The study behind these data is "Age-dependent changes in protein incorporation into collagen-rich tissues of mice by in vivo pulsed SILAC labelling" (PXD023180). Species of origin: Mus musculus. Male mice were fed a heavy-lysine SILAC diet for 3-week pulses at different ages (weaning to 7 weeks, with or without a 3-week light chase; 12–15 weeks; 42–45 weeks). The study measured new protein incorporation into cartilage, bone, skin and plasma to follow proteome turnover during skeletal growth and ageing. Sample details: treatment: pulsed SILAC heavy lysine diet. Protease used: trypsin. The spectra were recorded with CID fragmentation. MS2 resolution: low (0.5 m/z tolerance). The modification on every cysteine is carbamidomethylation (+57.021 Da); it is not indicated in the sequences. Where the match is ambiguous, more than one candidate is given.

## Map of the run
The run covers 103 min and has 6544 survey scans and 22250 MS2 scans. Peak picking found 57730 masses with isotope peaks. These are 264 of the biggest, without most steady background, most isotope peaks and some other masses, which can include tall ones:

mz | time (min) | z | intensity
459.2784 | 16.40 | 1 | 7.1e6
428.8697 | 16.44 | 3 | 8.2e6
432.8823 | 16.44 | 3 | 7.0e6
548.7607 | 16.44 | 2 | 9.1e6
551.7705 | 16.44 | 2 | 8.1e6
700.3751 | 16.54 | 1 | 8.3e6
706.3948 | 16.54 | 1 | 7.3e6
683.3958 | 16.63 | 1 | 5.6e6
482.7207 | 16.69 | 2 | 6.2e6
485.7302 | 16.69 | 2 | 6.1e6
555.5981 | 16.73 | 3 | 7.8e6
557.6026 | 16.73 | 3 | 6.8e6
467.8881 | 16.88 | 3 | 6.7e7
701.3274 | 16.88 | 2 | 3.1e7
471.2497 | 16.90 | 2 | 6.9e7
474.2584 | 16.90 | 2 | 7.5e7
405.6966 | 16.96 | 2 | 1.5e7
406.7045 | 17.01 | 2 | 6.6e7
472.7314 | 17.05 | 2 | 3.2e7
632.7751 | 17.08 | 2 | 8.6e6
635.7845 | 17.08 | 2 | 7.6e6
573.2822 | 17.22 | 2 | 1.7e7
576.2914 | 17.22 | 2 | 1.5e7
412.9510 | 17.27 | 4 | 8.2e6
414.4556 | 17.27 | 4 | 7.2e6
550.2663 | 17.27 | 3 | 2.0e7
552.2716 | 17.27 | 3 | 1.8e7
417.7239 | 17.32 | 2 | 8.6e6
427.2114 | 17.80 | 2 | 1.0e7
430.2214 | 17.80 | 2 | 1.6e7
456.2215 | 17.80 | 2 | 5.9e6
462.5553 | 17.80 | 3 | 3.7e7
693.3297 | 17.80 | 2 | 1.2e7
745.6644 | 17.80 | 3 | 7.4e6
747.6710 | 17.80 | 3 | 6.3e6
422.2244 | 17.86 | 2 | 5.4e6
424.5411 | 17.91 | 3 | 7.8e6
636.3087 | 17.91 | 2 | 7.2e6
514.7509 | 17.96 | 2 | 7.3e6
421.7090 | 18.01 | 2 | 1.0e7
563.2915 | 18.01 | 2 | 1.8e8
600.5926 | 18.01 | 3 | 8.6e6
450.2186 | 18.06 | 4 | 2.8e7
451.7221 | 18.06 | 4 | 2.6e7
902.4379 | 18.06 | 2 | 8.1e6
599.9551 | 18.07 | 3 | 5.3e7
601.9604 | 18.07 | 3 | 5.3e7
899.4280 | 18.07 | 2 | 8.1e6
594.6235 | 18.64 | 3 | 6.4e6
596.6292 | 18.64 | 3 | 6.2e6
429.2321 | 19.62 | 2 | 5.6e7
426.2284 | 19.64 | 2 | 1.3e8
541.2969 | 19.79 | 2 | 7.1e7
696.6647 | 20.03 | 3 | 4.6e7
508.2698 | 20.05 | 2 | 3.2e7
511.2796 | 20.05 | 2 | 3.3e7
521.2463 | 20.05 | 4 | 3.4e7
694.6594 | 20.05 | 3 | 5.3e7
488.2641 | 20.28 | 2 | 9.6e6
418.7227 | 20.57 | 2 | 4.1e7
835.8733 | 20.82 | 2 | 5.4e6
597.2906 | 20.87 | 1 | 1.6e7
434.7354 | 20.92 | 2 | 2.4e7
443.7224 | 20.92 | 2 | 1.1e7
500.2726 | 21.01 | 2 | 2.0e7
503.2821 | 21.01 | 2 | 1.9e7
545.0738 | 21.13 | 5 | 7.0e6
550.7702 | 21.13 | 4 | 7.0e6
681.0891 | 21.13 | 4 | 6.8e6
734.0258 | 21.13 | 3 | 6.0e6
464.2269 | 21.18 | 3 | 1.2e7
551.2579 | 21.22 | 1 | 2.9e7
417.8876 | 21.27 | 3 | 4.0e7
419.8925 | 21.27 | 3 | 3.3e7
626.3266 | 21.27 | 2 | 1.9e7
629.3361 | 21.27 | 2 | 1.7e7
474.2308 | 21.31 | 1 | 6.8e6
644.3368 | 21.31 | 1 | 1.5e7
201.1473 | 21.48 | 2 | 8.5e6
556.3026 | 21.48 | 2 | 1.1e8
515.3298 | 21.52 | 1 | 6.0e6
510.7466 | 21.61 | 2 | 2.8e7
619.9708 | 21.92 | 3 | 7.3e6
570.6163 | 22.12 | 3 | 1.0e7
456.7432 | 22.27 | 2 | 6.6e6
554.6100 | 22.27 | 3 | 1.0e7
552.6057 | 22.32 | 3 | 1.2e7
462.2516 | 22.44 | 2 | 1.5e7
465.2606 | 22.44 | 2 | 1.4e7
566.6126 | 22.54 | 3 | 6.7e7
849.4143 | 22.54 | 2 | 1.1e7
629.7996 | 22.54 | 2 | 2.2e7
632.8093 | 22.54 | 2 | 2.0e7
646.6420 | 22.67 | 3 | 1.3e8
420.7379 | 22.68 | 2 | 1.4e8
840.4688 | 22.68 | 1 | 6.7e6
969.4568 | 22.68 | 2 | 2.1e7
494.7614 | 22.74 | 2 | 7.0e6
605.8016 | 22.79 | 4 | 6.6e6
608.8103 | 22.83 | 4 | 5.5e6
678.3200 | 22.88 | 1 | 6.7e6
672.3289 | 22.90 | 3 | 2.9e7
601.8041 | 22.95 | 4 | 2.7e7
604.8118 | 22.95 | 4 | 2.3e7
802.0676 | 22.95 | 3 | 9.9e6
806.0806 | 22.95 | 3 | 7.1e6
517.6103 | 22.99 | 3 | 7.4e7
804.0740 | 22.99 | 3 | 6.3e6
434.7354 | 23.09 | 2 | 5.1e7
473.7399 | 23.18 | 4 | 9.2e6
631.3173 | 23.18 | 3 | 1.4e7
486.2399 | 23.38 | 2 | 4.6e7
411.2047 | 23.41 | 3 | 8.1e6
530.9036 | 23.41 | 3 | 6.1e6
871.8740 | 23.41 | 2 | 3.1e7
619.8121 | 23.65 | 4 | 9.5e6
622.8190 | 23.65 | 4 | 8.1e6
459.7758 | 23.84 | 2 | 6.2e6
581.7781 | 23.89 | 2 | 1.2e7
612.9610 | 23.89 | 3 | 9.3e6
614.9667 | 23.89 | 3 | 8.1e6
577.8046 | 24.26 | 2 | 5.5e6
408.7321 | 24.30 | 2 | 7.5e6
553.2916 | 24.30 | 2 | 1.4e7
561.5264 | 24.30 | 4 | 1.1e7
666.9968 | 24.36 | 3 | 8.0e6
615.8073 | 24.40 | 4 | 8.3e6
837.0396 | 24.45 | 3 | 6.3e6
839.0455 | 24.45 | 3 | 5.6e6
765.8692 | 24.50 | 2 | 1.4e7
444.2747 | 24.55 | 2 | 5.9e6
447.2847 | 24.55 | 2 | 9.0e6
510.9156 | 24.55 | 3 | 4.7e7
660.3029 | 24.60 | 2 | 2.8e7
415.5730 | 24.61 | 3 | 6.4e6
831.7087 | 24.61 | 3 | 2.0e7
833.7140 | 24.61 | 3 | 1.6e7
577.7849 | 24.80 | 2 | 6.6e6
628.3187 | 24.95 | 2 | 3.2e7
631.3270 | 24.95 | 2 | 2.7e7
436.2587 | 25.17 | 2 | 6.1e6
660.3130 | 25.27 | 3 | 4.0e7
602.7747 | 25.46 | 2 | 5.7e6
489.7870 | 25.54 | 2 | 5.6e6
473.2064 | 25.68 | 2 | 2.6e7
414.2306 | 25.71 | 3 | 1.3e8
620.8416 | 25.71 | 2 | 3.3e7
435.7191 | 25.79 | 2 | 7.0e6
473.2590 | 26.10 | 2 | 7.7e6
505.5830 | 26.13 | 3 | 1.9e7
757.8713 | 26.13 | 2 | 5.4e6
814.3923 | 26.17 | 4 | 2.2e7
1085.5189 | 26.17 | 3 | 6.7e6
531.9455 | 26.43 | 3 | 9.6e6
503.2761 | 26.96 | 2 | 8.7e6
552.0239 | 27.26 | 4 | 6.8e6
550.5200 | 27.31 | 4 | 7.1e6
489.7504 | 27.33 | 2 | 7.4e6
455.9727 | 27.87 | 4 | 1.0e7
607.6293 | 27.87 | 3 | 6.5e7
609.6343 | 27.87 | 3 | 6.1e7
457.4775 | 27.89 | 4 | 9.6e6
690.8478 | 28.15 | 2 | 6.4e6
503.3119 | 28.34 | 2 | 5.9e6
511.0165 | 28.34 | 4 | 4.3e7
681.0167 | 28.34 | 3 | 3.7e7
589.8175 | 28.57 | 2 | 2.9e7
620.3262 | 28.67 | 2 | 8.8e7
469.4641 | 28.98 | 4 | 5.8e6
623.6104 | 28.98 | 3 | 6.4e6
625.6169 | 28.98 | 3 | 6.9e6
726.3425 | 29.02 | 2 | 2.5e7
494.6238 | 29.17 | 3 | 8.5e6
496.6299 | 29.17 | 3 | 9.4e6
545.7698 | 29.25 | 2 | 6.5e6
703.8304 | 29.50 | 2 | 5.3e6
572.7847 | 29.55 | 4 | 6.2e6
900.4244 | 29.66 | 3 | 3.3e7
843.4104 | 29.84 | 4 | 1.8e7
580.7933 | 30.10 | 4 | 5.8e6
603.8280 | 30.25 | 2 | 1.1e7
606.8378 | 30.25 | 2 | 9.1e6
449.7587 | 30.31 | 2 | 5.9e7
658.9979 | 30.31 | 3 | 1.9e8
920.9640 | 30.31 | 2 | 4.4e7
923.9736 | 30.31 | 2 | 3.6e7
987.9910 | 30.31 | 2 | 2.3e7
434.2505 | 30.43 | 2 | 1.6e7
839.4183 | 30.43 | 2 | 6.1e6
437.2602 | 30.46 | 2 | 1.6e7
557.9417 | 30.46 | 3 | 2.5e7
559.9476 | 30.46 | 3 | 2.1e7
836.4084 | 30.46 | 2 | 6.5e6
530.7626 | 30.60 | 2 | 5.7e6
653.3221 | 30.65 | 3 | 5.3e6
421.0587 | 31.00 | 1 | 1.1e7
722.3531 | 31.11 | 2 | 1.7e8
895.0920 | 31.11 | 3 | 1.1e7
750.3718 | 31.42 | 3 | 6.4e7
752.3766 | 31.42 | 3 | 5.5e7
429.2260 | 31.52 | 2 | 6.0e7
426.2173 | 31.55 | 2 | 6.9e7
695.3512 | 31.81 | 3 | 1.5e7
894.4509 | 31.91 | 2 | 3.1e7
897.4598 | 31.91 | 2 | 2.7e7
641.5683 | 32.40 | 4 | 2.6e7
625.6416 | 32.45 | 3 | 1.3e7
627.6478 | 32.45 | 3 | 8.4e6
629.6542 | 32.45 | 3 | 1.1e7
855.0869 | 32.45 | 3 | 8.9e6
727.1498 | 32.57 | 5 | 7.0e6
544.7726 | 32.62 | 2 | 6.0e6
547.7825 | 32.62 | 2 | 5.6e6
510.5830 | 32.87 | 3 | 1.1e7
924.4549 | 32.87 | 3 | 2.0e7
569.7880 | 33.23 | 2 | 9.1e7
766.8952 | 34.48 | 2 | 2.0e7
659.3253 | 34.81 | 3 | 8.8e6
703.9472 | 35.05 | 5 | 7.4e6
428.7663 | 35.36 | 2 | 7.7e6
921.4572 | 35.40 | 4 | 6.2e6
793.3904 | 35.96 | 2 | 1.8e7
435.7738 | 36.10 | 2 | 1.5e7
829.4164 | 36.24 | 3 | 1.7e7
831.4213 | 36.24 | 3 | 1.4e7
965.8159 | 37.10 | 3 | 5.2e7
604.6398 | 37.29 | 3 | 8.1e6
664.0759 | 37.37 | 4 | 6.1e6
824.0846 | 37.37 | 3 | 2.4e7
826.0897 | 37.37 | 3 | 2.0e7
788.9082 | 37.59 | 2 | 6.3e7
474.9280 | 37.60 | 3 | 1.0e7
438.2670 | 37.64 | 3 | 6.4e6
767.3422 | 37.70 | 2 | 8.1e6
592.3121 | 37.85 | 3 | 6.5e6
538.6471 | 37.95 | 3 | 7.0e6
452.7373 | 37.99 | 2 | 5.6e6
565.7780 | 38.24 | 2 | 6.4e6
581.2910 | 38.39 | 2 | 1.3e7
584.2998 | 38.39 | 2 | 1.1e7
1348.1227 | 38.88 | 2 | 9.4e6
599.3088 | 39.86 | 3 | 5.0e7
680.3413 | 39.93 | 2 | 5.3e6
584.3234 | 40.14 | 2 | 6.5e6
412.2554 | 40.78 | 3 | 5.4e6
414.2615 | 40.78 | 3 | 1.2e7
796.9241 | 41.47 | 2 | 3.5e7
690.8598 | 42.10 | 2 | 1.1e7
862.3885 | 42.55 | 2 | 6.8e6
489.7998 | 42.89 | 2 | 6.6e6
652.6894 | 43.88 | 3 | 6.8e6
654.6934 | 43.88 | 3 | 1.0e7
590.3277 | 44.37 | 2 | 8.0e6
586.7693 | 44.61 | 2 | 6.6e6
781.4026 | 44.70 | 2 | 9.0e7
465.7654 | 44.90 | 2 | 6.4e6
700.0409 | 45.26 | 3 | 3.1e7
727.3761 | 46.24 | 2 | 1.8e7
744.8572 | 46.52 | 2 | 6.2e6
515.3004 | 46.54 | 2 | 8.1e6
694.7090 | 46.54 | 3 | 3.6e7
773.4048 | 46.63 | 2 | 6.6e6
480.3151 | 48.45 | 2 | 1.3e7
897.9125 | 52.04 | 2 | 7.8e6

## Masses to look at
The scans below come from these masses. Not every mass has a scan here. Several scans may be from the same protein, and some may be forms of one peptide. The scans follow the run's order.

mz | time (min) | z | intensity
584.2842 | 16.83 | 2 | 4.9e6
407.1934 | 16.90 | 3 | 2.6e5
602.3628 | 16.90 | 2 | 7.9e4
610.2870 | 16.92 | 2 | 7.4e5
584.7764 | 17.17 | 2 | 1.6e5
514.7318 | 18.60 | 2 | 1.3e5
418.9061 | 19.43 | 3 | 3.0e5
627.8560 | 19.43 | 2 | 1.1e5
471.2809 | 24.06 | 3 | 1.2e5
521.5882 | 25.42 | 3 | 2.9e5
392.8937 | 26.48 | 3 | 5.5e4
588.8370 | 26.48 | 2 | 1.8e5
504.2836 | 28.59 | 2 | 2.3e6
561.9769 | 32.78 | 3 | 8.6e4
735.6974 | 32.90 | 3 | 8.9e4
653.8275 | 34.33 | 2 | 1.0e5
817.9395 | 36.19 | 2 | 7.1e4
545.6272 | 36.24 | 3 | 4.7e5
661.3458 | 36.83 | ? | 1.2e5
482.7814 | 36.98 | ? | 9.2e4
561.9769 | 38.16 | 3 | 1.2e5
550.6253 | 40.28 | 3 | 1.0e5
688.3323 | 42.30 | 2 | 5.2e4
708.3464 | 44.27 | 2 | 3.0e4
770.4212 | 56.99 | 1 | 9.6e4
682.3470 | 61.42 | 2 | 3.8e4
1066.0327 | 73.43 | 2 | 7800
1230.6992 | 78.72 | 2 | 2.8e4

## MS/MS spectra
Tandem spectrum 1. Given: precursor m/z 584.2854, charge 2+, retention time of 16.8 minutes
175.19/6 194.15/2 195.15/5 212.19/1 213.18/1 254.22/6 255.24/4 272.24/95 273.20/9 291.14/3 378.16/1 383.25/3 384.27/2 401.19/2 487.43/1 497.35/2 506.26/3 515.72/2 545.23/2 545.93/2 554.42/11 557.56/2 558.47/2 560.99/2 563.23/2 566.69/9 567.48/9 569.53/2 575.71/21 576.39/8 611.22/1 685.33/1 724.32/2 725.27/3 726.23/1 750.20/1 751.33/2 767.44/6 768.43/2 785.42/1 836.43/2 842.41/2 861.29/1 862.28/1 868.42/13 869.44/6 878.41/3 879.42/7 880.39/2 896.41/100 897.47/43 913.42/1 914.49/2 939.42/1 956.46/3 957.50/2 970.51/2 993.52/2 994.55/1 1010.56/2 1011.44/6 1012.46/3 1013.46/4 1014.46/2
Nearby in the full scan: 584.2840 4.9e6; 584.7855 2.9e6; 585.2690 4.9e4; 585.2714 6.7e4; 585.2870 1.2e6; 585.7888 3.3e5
Peaks accounted for:
175.19,y1+
195.15,b2+
254.22,y2-H2O+
272.24,y2+
291.14,b3-H2O+
383.25,y3-H2O+
401.19,y3+
767.44,b7+
768.43,b7+ iso1
868.42,a8+
878.41,b8-H2O+
879.42,b8-NH3+
880.39,b8-NH3+ iso1
896.41,b8+
897.47,b8+ iso1
956.46,y8-NH3+
957.50,y8-NH3+ iso1
993.52,b9+
994.55,b9+ iso1
1013.46,y9-NH3+
1014.46,y9-NH3+ iso1
Candidate: HGNSSQREPR
Probability correct: 99%

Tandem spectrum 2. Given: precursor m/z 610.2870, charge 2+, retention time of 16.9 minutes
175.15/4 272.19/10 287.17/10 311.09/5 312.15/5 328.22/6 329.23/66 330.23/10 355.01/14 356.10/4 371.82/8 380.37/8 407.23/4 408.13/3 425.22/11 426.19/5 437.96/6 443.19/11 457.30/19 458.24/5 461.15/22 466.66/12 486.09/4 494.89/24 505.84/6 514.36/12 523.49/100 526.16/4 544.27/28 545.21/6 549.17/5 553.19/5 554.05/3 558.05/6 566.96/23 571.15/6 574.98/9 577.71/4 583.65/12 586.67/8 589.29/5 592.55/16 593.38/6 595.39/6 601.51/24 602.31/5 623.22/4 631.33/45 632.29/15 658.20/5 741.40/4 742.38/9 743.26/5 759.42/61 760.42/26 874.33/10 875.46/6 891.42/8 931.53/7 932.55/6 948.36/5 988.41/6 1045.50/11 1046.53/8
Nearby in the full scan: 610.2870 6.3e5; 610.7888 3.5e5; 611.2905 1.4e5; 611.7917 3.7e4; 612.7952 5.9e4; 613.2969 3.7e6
Peaks accounted for:
272.19,y2+
311.09,y3-H2O+
312.15,y3-NH3+
328.22,b5-H2O+
329.23,y3+
380.37,y7++
443.19,b6-H2O+
457.30,y4+
458.24,y4+ iso1
461.15,b6+
494.89,y10++
514.36,y11-H2O++ or b12-H2O++
523.49,y11++ or b12++
544.27,y5+
545.21,y5+ iso1
566.96,y12++
571.15,b7-H2O+
589.29,b7+
601.51,p-H2O++
631.33,y6+
632.29,y6+ iso1
658.20,b8-H2O+
741.40,y7-H2O+
742.38,y7-NH3+
743.26,y7-NH3+ iso1
759.42,y7+
760.42,y7+ iso1
874.33,b10-NH3+ or y8+
891.42,b10+
931.53,y9+
948.36,b11+
988.41,y10+
1045.50,y11+ or b12+
Candidate: SSGGGDQSSKGPR
Probability correct: 99%

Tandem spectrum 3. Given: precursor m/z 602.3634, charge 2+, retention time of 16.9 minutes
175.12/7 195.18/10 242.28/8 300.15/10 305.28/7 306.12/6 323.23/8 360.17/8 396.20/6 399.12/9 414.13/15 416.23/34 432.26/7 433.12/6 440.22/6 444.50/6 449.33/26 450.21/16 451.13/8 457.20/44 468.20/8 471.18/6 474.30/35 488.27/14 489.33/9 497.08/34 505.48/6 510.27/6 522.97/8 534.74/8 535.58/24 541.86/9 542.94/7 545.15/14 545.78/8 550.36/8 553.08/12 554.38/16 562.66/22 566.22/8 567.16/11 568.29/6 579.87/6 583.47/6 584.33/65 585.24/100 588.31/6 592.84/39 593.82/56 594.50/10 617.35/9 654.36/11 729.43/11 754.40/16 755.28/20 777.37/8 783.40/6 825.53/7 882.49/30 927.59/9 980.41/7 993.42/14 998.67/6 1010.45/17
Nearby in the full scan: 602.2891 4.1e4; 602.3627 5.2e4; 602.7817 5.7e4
Peaks accounted for:
432.26,y4-NH3+
449.33,y4+
535.58,y11++
550.36,b6+
583.47,y5+
654.36,y6+
755.28,b8+
783.40,y7+
927.59,y9+
998.67,y10+
Candidate: K[Label:13C(6)]AASGEAK[Label:13C(6)]PQAK[Label:13C(6)]
Probability correct: 75%

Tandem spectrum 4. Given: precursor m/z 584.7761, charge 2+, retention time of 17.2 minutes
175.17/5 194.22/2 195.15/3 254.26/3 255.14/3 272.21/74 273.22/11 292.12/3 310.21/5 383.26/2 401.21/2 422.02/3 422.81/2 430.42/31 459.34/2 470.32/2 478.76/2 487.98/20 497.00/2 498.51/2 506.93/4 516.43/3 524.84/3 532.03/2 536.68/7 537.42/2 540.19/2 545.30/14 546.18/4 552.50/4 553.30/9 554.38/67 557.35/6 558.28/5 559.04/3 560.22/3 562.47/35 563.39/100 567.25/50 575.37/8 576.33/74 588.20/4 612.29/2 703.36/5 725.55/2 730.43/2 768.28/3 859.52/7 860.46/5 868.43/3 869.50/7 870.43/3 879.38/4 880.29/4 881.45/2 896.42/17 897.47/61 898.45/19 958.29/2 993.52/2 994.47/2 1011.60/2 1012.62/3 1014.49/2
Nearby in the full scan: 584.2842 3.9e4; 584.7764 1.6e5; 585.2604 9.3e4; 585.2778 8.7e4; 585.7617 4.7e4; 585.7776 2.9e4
Compared with scan 1, the neutral mass is about 0.98 Da heavier. Recurring here: that scan's b2+, y1+ and y2+.
Peaks accounted for:
175.17,y1+
195.15,b2+
254.26,y2-H2O+
272.21,y2+
292.12,b3-H2O+
310.21,b3+
430.42,y7++
487.98,y8++
516.43,y9++
557.35,y4+
612.29,b6+
768.28,b7+
859.52,y7+
860.46,y7+ iso1
879.38,b8-H2O+
897.47,b8+
898.45,b8+ iso1
994.47,b9+
Candidate: HGN[Deamidated]SSQREPR
Probability correct: 80%
Next best: HGNSSQ[Deamidated]REPR, 15%

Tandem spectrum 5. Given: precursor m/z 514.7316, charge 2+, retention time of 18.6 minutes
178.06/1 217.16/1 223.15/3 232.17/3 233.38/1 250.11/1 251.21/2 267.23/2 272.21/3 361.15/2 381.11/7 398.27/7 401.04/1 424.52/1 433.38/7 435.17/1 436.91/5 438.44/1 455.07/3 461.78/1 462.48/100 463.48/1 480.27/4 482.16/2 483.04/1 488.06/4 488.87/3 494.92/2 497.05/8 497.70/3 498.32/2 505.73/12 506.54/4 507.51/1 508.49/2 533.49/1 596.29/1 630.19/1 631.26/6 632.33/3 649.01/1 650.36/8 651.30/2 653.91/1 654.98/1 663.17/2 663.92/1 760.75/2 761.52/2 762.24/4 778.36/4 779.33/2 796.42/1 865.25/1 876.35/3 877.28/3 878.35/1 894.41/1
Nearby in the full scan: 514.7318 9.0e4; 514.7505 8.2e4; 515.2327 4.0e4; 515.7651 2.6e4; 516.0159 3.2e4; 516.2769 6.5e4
Peaks accounted for:
223.15,a2+
267.23,y2+
398.27,y3+
433.38,y7++
505.73,p-H2O++
631.26,b5+
650.36,y5+
651.30,y5+ iso1
762.24,b6+
778.36,y6+
779.33,y6+ iso1
876.35,b7+
Candidate: YSQHDMNK[Label:13C(6)]
Probability correct: 99%

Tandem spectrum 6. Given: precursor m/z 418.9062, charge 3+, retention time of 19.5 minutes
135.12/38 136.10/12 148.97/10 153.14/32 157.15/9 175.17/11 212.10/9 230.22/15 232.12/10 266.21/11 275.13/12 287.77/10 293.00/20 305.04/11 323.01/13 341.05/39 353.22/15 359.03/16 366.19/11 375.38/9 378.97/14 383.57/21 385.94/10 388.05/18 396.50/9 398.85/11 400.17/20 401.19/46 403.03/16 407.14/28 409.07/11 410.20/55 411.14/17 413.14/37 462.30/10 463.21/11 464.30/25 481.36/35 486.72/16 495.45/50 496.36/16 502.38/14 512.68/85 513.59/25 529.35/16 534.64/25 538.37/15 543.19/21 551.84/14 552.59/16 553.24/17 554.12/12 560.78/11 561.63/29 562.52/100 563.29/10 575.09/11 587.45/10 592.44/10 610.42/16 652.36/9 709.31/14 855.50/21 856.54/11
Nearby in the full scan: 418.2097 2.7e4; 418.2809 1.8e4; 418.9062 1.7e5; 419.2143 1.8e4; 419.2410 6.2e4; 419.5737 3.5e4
Peaks accounted for:
135.12,y1-H2O+
153.14,y1+
266.21,b2+
353.22,y3+
413.14,p-H2O+++
464.30,y4-NH3+
481.36,y4+
495.45,y8++
502.38,b8++
551.84,b9++
562.52,y9++
610.42,y5+
855.50,y7+
856.54,y7+ iso1
Candidate: MK[Label:13C(6)]K[Label:13C(6)]NMEQTVK[Label:13C(6)]
Probability correct: 99%

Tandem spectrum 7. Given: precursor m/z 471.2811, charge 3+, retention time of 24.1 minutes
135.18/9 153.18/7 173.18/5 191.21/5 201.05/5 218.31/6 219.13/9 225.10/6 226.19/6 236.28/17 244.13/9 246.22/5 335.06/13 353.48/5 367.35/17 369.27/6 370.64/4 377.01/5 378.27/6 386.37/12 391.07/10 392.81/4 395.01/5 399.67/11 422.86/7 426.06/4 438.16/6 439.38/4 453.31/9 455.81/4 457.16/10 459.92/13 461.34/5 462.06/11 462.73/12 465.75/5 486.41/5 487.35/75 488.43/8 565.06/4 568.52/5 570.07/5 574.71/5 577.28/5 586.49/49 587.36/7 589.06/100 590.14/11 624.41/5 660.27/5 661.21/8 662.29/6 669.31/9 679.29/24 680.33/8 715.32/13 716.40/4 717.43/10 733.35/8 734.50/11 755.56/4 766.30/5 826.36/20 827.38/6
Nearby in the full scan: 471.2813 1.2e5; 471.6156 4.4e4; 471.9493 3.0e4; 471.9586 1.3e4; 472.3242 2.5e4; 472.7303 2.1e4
Peaks accounted for:
153.18,y1+
236.28,b2+
244.13,y4++
367.35,y6++
386.37,y3+
487.35,y4+
488.43,y4+ iso1
586.49,y5+
587.36,y5+ iso1
589.06,y10++
679.29,b6+
680.33,b6+ iso1
733.35,y6+
826.36,b7+
827.38,b7+ iso1
Candidate: TK[Label:13C(6)]AENEFVTVK[Label:13C(6)]K[Label:13C(6)]
Probability correct: 99%

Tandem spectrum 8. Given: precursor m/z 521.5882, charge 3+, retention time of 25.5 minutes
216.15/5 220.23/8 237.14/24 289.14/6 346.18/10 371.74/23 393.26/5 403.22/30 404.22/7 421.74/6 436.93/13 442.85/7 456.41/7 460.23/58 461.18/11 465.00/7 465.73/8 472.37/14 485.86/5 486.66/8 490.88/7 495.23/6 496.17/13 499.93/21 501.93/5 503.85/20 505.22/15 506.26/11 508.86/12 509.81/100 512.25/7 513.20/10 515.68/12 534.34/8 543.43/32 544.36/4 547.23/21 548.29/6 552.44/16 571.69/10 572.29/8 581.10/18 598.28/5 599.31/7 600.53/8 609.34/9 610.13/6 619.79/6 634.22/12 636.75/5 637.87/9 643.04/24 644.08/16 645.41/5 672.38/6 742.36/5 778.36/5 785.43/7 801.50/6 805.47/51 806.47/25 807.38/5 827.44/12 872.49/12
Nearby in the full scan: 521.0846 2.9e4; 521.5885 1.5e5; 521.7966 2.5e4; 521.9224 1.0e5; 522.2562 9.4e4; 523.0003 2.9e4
Peaks accounted for:
216.15,a2+
289.14,y3+
346.18,y4+
403.22,y5+
404.22,y5+ iso1
421.74,b8++
460.23,y6+
461.18,y6+ iso1
465.73,b9++
499.93,b10-H2O++
508.86,b10++
515.68,p-H2O+++
543.43,b11-H2O++
547.23,y7+ or y13++
552.44,b11++
581.10,b12++
599.31,b5+
609.34,b13++
634.22,y8+
637.87,b14++
778.36,y10+
785.43,b7+
Candidate: RSLLEGEGSSSGGGGGR
Probability correct: 99%

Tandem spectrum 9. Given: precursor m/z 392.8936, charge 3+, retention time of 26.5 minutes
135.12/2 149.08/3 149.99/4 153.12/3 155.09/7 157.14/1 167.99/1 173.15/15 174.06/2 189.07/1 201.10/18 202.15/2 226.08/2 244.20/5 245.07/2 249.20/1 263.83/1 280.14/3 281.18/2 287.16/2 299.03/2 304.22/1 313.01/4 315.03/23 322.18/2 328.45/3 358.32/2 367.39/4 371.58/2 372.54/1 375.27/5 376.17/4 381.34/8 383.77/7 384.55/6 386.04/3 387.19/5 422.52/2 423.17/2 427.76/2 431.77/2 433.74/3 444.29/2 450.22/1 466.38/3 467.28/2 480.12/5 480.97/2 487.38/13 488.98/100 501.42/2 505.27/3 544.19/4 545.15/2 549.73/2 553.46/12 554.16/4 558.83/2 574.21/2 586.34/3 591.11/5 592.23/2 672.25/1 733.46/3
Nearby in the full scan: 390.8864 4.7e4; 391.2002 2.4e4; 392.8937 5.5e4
Against scan 7, this peptide measures about 235.16 Da lighter. The peaks in common include that scan's y1+, y4+, y5+, y6+ and y6++. Shifted by that mass: scan 7's b6+ to 444.29 (b4+ here), b7+ to 591.11 (b5+ here).
Peaks accounted for:
153.12,y1+
173.15,a2+
201.10,b2+
315.03,b3+
367.39,y6++
431.77,y7++
444.29,b4+
487.38,y4+
488.98,y8++
553.46,y9++
586.34,y5+
591.11,b5+
592.23,b5+ iso1
733.46,y6+
Candidate: AENEFVTVK[Label:13C(6)]K[Label:13C(6)]
Probability correct: 99%

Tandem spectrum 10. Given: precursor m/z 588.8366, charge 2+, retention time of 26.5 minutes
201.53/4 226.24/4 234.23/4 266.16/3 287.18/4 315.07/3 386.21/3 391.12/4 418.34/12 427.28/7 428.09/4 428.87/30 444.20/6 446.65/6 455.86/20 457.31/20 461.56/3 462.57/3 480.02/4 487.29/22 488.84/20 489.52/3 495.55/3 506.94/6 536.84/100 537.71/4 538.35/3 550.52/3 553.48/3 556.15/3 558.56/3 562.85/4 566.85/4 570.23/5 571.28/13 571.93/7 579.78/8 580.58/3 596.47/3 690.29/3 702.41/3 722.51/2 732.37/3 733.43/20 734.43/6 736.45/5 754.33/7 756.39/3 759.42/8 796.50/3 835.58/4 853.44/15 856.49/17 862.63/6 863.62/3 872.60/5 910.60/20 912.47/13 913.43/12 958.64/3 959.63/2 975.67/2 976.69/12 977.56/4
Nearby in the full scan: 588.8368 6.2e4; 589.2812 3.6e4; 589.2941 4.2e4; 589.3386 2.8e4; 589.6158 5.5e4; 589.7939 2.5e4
Same neutral mass as scan 9, in a different charge state and at about the same time. The peaks in common include scan 9's b3+, b4+, y4+, y6+ and y8++.
Peaks accounted for:
315.07,b3+
386.21,y3+
427.28,b4-NH3+
444.20,b4+
487.29,y4+
488.84,y8++
690.29,b6+
733.43,y6+
734.43,y6+ iso1
862.63,y7+
863.62,y7+ iso1
958.64,y8-H2O+
976.69,y8+
977.56,y8+ iso1
Candidate: AENEFVTVK[Label:13C(6)]K[Label:13C(6)]
Probability correct: 99%

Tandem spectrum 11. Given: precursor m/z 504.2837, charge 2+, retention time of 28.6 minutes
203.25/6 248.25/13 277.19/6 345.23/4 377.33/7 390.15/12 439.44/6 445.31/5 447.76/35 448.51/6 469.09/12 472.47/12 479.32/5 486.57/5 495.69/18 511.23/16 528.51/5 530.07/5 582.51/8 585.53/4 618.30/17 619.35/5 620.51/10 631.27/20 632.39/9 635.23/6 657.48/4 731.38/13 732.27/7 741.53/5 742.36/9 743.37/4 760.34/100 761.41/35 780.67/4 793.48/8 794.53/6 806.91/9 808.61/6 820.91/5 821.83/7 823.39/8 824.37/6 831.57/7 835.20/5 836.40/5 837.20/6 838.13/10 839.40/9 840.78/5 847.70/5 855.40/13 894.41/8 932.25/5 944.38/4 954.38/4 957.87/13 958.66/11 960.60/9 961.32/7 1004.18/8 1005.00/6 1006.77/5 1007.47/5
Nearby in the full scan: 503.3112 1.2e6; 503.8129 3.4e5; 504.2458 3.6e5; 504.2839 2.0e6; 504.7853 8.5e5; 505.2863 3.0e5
Peaks accounted for:
248.25,b2+
377.33,b3+
445.31,y3+
447.76,y6++
631.27,y4+
632.39,y4+ iso1
742.36,y5-H2O+
760.34,y5+
761.41,y5+ iso1
855.40,b6+
894.41,y6+
Candidate: IK[Label:13C(6)]EWYEK[Label:13C(6)]
Probability correct: 99%

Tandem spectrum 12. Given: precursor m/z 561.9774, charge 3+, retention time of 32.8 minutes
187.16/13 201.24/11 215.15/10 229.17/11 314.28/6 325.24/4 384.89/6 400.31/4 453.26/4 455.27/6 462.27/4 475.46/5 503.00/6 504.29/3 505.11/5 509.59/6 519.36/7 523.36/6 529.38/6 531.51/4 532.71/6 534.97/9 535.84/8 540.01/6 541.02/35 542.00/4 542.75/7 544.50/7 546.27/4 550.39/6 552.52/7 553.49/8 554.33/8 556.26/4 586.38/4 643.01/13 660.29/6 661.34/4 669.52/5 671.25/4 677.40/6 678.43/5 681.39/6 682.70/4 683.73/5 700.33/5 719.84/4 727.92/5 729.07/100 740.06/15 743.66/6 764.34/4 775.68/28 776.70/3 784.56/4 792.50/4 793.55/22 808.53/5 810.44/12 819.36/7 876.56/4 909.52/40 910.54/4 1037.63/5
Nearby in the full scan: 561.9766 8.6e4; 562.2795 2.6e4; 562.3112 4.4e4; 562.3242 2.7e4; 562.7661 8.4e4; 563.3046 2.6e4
Peaks accounted for:
400.31,y3+
504.29,y8++
529.38,y4+
534.97,b5+
643.01,b12++
677.40,b7+
729.07,y6+
740.06,y13++
775.68,y14++
Candidate: K[Label:13C(6)]AITDAAMM[Oxidation]AEELK[Label:13C(6)]K[Label:13C(6)]
Probability correct: 95%

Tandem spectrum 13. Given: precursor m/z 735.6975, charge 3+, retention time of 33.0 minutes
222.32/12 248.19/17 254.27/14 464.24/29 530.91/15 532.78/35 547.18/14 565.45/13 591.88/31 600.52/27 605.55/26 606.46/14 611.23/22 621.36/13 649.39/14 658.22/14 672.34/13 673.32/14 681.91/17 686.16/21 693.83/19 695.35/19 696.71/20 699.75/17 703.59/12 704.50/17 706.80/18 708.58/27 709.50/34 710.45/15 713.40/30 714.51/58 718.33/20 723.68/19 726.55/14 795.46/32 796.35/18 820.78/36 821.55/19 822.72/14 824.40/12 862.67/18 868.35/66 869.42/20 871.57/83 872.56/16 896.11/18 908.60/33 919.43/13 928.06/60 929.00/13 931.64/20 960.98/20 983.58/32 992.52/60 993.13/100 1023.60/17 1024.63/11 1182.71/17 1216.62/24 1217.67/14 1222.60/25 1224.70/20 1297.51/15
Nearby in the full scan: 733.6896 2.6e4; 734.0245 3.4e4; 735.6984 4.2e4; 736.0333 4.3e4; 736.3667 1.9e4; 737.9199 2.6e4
Peaks accounted for:
464.24,y4+ or b4+
565.45,b5+
591.88,y10++
611.23,y5+
649.39,y11++ or b6-NH3+
795.46,b7+
796.35,b7+ iso1
820.78,y14++
868.35,y7+
869.42,y7+ iso1
871.57,y15++ or b15++
908.60,b8+
928.06,y16++
983.58,y17-H2O++
992.52,y17++
1023.60,b9+
1024.63,b9+ iso1
1224.70,b11+
1297.51,y11+
Candidate: SK[Label:13C(6)]ELTTEIDSNIEQM[Oxidation]SSHK[Label:13C(6)]
Probability correct: 95%

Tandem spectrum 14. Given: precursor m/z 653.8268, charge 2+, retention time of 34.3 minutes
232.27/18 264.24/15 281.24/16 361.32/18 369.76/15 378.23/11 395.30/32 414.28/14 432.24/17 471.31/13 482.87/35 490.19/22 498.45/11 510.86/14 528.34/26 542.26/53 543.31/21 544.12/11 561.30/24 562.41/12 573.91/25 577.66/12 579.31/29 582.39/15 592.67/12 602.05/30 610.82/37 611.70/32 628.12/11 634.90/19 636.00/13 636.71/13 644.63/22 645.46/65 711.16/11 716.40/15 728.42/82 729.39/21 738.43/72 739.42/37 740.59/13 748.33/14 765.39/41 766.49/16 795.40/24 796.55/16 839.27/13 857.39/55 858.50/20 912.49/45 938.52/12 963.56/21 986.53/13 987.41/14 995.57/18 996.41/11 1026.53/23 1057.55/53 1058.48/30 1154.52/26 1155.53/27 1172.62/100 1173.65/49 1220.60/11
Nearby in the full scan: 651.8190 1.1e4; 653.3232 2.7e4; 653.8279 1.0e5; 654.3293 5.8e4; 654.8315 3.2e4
Peaks accounted for:
232.27,b2-H2O+
264.24,y2-NH3+
281.24,y2+
378.23,y3-NH3+
395.30,y3+
432.24,b4-H2O+
542.26,y4+
543.31,y4+ iso1
561.30,b5-H2O+
562.41,b5-H2O+ iso1
579.31,b5+
728.42,y5+
729.39,y5+ iso1
748.33,b6-NH3+
765.39,b6+
766.49,b6+ iso1
857.39,y6+
858.50,y6+ iso1
912.49,b7+
986.53,y7+
1026.53,b8+
1057.55,y8+
1058.48,y8+ iso1
1154.52,b9+
1155.53,y9-NH3+
1172.62,y9+
1173.65,y9+ iso1
Candidate: K[Label:13C(6)]DAEEWFNQK[Label:13C(6)]
Probability correct: 99%

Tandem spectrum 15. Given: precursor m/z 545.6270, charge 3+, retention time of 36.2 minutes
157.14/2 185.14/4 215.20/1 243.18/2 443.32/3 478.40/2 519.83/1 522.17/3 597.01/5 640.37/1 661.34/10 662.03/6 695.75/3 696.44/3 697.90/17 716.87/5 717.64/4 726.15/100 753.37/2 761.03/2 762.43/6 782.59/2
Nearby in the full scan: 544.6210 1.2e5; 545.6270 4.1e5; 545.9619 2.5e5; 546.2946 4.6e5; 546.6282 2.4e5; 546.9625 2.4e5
Peaks accounted for:
185.14,b2+
443.32,b4+
522.17,y13+++
597.01,y10++
661.34,y11++
716.87,y12-H2O++
726.15,y12++
Candidate: ALEESNYELEGK[Label:13C(6)]IK[Label:13C(6)]
Probability correct: 85%

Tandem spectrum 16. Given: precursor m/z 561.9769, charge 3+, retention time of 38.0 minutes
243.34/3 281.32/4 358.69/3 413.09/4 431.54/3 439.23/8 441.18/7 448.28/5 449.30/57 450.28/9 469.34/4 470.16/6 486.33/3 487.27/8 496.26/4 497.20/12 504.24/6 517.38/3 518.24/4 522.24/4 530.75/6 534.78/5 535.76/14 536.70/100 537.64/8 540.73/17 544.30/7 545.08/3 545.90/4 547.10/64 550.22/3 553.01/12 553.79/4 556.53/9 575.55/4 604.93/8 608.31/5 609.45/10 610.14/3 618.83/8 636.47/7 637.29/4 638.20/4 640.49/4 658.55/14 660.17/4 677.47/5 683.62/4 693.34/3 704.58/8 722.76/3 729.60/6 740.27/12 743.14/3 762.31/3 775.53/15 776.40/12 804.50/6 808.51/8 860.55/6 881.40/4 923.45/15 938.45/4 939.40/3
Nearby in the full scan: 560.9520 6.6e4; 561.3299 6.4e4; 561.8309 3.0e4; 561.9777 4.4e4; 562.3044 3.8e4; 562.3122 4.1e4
Same precursor as scan 12, but 5 min later. A modification may sit on another residue here, which would move the fragments between the two sites. Shared peaks include that scan's b7+, y13++ and y14++.
Peaks accounted for:
658.55,y5+
677.47,b7+
729.60,y6+
740.27,y13++
775.53,y14++
860.55,y7+
Candidate: K[Label:13C(6)]AITDAAM[Oxidation]MAEELK[Label:13C(6)]K[Label:13C(6)]
Probability correct: 75%
Next best: K[Label:13C(6)]AITDAAMM[Oxidation]AEELK[Label:13C(6)]K[Label:13C(6)], 25%

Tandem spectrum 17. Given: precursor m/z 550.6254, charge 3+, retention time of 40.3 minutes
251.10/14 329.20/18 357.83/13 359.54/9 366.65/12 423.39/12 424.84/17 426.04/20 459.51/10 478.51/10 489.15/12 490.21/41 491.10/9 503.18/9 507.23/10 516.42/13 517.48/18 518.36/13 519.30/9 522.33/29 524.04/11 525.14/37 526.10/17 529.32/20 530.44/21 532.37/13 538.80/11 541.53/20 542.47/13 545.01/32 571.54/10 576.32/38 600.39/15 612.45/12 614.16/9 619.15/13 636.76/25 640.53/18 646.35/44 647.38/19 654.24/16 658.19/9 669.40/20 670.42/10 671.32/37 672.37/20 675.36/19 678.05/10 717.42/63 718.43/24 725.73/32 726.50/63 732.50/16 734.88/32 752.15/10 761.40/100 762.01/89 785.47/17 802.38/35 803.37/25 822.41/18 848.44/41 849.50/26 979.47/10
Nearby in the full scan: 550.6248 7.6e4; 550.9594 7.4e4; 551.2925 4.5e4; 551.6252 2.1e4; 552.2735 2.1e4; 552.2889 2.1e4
Peaks accounted for:
424.84,y7++
490.21,y8++
529.32,b5+
600.39,b6+
646.35,y5+
647.38,y5+ iso1
669.40,y12++
671.32,b7+
672.37,b7+ iso1
717.42,y6+
718.43,y6+ iso1
725.73,y13++
761.40,y14++
802.38,b8+
848.44,y7+
849.50,y7+ iso1
979.47,y8+
Candidate: KAITDAAMMAEELKK
Probability correct: 99%

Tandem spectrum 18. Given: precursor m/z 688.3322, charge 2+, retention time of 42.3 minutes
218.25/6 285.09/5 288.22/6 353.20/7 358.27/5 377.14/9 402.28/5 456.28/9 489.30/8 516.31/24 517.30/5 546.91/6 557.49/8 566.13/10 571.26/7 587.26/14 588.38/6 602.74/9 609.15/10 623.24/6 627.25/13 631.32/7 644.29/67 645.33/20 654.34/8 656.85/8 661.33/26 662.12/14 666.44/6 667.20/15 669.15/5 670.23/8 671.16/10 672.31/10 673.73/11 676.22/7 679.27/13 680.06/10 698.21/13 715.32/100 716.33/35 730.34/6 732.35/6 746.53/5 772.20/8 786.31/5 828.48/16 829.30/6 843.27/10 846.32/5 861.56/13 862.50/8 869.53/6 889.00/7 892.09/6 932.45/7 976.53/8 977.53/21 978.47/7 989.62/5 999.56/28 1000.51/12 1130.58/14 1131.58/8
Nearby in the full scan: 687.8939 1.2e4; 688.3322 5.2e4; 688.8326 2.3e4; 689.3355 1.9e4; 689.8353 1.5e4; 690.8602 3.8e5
Peaks accounted for:
218.25,a2+
288.22,y2+
358.27,y7++
377.14,b3+
402.28,y3+
516.31,y4+
517.30,y4+ iso1
566.13,y11++
587.26,y5+
588.38,y5+ iso1
627.25,y6-NH3+
631.32,y12++
644.29,y6+
645.33,y6+ iso1
661.33,b6+
679.27,p-H2O++
715.32,y7+
716.33,y7+ iso1
732.35,b7+
828.48,y8+
829.30,y8+ iso1
843.27,b9-NH3+
999.56,y10+
1000.51,y10+ iso1
1130.58,y11+
1131.58,y11+ iso1
Candidate: NMMGNIAGANNLR
Probability correct: 99%

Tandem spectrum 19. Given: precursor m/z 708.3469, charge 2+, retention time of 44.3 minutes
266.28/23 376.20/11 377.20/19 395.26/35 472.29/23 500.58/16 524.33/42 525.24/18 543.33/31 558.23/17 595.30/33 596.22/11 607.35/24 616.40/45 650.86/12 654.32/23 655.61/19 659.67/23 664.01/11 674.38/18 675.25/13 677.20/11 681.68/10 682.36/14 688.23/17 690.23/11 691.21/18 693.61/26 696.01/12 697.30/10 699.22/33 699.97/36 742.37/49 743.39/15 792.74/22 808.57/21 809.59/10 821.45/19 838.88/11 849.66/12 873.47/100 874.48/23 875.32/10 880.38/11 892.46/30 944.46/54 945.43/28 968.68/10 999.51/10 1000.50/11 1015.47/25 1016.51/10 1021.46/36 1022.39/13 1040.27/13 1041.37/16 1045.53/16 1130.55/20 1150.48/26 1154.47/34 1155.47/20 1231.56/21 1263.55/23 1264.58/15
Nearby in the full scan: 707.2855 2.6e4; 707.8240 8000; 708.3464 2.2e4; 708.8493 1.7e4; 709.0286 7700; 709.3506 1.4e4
Peaks accounted for:
266.28,y2+
395.26,y3+
472.29,b5+
524.33,y4+
543.33,b6+
595.30,y5+
596.22,y5+ iso1
616.40,y11++
674.38,b7+
699.22,p-H2O++
742.37,y6+
743.39,y6+ iso1
821.45,b8+
873.47,y7+
874.48,y7+ iso1
892.46,b9+
944.46,y8+
945.43,y8+ iso1
1015.47,y9+
1016.51,y9+ iso1
1021.46,b10+
1022.39,b10+ iso1
1130.55,y10+
1150.48,b11+
1231.56,y11+
1263.55,b12+
1264.58,b12+ iso1
Candidate: AITDAAMM[Oxidation]AEELK[Label:13C(6)]
Probability correct: 90%
Next best: AITDAAM[Oxidation]MAEELK[Label:13C(6)], 5%

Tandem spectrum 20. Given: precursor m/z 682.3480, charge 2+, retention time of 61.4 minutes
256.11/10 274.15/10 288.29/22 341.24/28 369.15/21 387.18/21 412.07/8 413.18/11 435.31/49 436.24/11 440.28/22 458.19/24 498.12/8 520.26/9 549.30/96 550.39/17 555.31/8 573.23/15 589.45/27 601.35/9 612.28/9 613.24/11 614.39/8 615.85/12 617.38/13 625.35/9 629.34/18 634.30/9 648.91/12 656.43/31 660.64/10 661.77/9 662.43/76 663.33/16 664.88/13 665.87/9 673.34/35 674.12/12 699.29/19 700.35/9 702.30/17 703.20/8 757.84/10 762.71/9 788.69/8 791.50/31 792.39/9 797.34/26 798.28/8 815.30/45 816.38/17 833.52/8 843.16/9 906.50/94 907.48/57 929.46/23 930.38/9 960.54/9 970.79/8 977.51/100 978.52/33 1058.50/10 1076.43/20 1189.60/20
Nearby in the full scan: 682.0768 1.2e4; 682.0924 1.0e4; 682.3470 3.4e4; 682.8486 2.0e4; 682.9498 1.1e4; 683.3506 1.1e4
Peaks accounted for:
256.11,b3-H2O+
274.15,b3+
288.29,y2+
369.15,b4-H2O+
387.18,b4+
435.31,y3+
436.24,y3+ iso1
440.28,b5-H2O+
458.19,b5+
549.30,y4+
550.39,y4+ iso1
555.31,b6-H2O+
573.23,b6+
589.45,y10++
662.43,y5+
663.33,y5+ iso1
673.34,p-H2O++
702.30,b7+
703.20,b7+ iso1
791.50,y6+
792.39,y6+ iso1
797.34,b8-H2O+
798.28,b8-H2O+ iso1
815.30,b8+
816.38,b8+ iso1
906.50,y7+
907.48,y7+ iso1
929.46,b9+
930.38,b9+ iso1
960.54,y8-NH3+
977.51,y8+
978.52,y8+ iso1
1058.50,b10-H2O+
1076.43,b10+
1189.60,b11+
Candidate: ADSLADEINFLR
Probability correct: 99%

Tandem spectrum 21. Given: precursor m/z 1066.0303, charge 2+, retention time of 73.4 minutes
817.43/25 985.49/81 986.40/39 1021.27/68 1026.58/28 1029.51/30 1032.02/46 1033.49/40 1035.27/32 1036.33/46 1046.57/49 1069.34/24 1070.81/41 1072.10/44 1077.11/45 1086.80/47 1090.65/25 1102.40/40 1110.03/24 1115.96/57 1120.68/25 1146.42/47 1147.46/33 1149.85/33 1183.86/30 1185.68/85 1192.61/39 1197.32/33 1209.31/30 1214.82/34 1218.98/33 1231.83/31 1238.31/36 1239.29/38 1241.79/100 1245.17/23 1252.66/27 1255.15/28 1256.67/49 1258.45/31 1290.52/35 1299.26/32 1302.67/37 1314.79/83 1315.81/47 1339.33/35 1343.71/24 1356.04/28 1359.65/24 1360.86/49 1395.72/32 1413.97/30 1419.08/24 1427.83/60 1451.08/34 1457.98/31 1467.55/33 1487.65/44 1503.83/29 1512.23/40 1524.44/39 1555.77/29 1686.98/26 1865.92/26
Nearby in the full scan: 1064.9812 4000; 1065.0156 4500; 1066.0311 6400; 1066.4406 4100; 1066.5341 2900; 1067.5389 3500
Peaks accounted for:
817.43,b7+
985.49,y8+
986.40,y8+ iso1
1033.49,b9+
1185.68,y10+
1314.79,y11+
1315.81,y11+ iso1
1427.83,y12+
1555.77,y13+
1686.98,y14+
1865.92,b16+
Candidate: SDLEMQIESLNEELAYLK[Label:13C(6)]
Probability correct: 85%

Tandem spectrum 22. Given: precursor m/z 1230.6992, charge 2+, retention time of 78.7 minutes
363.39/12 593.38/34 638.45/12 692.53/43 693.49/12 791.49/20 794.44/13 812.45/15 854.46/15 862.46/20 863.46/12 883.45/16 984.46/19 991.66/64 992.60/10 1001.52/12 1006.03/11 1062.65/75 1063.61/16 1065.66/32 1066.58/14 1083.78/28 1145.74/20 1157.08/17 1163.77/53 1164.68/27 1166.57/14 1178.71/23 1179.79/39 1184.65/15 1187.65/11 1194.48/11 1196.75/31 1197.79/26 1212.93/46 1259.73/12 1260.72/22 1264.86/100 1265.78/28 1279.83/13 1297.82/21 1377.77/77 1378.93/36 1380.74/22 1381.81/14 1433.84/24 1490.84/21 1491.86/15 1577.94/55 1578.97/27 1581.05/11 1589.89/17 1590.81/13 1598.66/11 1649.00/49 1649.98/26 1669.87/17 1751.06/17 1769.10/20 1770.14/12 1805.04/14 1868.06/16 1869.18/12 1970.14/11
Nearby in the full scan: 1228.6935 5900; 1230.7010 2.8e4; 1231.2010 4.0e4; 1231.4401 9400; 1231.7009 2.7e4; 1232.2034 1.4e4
Peaks accounted for:
363.39,y3+
593.38,y5+
638.45,b7-H2O+
692.53,y6+
693.49,y6+ iso1
791.49,y7+
794.44,b9-H2O+
812.45,b9+
862.46,y8+
863.46,y8+ iso1
883.45,b10+
991.66,y9+
992.60,y9+ iso1
1062.65,y10+
1063.61,y10+ iso1
1065.66,b12-H2O+
1066.58,b12-H2O+ iso1
1083.78,b12+
1145.74,y11-H2O+
1163.77,y11+
1164.68,y11+ iso1
1178.71,b13-H2O+
1196.75,b13+
1197.79,b13+ iso1
1264.86,y12+
1265.78,y12+ iso1
1279.83,b14-H2O+
1297.82,b14+
1377.77,y13+
1378.93,y13+ iso1
1380.74,b15-H2O+
1381.81,b15-H2O+ iso1
1490.84,y14+
1491.86,y14+ iso1
1577.94,y15+
1578.97,y15+ iso1
1649.00,y16+
1649.98,y16+ iso1
1669.87,b18+
1751.06,b19-H2O+
1769.10,b19+
1770.14,b19+ iso1
1805.04,y18+
1868.06,b20+
1869.18,b20+ iso1
Candidate: TALLDAAGVASLLTTAEAVVTEIPK[Label:13C(6)]
Probability correct: 99%

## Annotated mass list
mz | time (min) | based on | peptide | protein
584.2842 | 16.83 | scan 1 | HGNSSQREPR | Krt10 (or a close relative)
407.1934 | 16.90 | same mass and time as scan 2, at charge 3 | SSGGGDQSSKGPR | Krt10 (or a close relative)
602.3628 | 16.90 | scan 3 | K[Label:13C(6)]AASGEAK[Label:13C(6)]PQAK[Label:13C(6)] (uncertain) | H1-2, if the peptide is right
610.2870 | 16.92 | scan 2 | SSGGGDQSSKGPR | Krt10 (or a close relative)
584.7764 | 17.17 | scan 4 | HGN[Deamidated]SSQREPR (site uncertain) | Krt10 (or a close relative)
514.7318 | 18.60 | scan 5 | YSQHDMNK[Label:13C(6)] | Anxa1
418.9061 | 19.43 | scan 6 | MK[Label:13C(6)]K[Label:13C(6)]NMEQTVK[Label:13C(6)] | Myh4 (or a close relative)
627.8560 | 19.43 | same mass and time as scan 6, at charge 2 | MK[Label:13C(6)]K[Label:13C(6)]NMEQTVK[Label:13C(6)] | Myh4 (or a close relative)
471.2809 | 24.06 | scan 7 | TK[Label:13C(6)]AENEFVTVK[Label:13C(6)]K[Label:13C(6)] | Krt6b (or a close relative)
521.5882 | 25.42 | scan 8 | RSLLEGEGSSSGGGGGR | Krt10 (or a close relative)
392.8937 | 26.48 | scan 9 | AENEFVTVK[Label:13C(6)]K[Label:13C(6)] | Krt6b (or a close relative)
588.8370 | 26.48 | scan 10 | AENEFVTVK[Label:13C(6)]K[Label:13C(6)] | Krt6b (or a close relative)
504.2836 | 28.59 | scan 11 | IK[Label:13C(6)]EWYEK[Label:13C(6)] | Krt10 (or a close relative)
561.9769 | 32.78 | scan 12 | K[Label:13C(6)]AITDAAMM[Oxidation]AEELK[Label:13C(6)]K[Label:13C(6)] | Myh4 (or a close relative)
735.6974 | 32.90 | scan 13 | SK[Label:13C(6)]ELTTEIDSNIEQM[Oxidation]SSHK[Label:13C(6)] | Krt10 (or a close relative)
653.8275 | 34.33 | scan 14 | K[Label:13C(6)]DAEEWFNQK[Label:13C(6)] | Krt10 (or a close relative)
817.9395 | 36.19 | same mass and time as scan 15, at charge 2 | ALEESNYELEGK[Label:13C(6)]IK[Label:13C(6)] | Krt10 (or a close relative)
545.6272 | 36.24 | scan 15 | ALEESNYELEGK[Label:13C(6)]IK[Label:13C(6)] | Krt10 (or a close relative)
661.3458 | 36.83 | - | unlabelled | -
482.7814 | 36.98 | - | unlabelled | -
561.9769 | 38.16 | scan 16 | K[Label:13C(6)]AITDAAM[Oxidation]MAEELK[Label:13C(6)]K[Label:13C(6)] (site uncertain) | Myh4 (or a close relative)
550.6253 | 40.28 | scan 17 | KAITDAAMMAEELKK | Myh4 (or a close relative)
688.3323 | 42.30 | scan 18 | NMMGNIAGANNLR | Pkp1
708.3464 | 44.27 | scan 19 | AITDAAMM[Oxidation]AEELK[Label:13C(6)] (site uncertain) | Myh4 (or a close relative)
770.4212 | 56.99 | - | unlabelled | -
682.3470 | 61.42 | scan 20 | ADSLADEINFLR | Krt6b (or a close relative)
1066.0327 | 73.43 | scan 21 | SDLEMQIESLNEELAYLK[Label:13C(6)] | Krt10 (or a close relative)
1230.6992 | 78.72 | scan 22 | TALLDAAGVASLLTTAEAVVTEIPK[Label:13C(6)] | Hspd1

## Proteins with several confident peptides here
- Scans 1, 2, 4, 8, 11, 13, 14, 15 and 21: 8 peptides of Keratin, type I cytoskeletal 10 (Krt10, P02535). These scans cover residues 164-192, 265-282, 332-360, 448-464 and 557-569 of its 570 residues.
- Scans 6, 12, 16, 17 and 19: 3 peptides of Myosin-4 (Myh4, Q5SX39). These scans cover residues 1761-1775 and 1786-1795 of its 1939 residues. Each could also come from a close relative.
- Scans 7, 9, 10 and 20: 3 peptides of Keratin, type II cytoskeletal 6B (Krt6b, Q9Z331). These scans cover residues 258-269 and 285-296 of its 562 residues.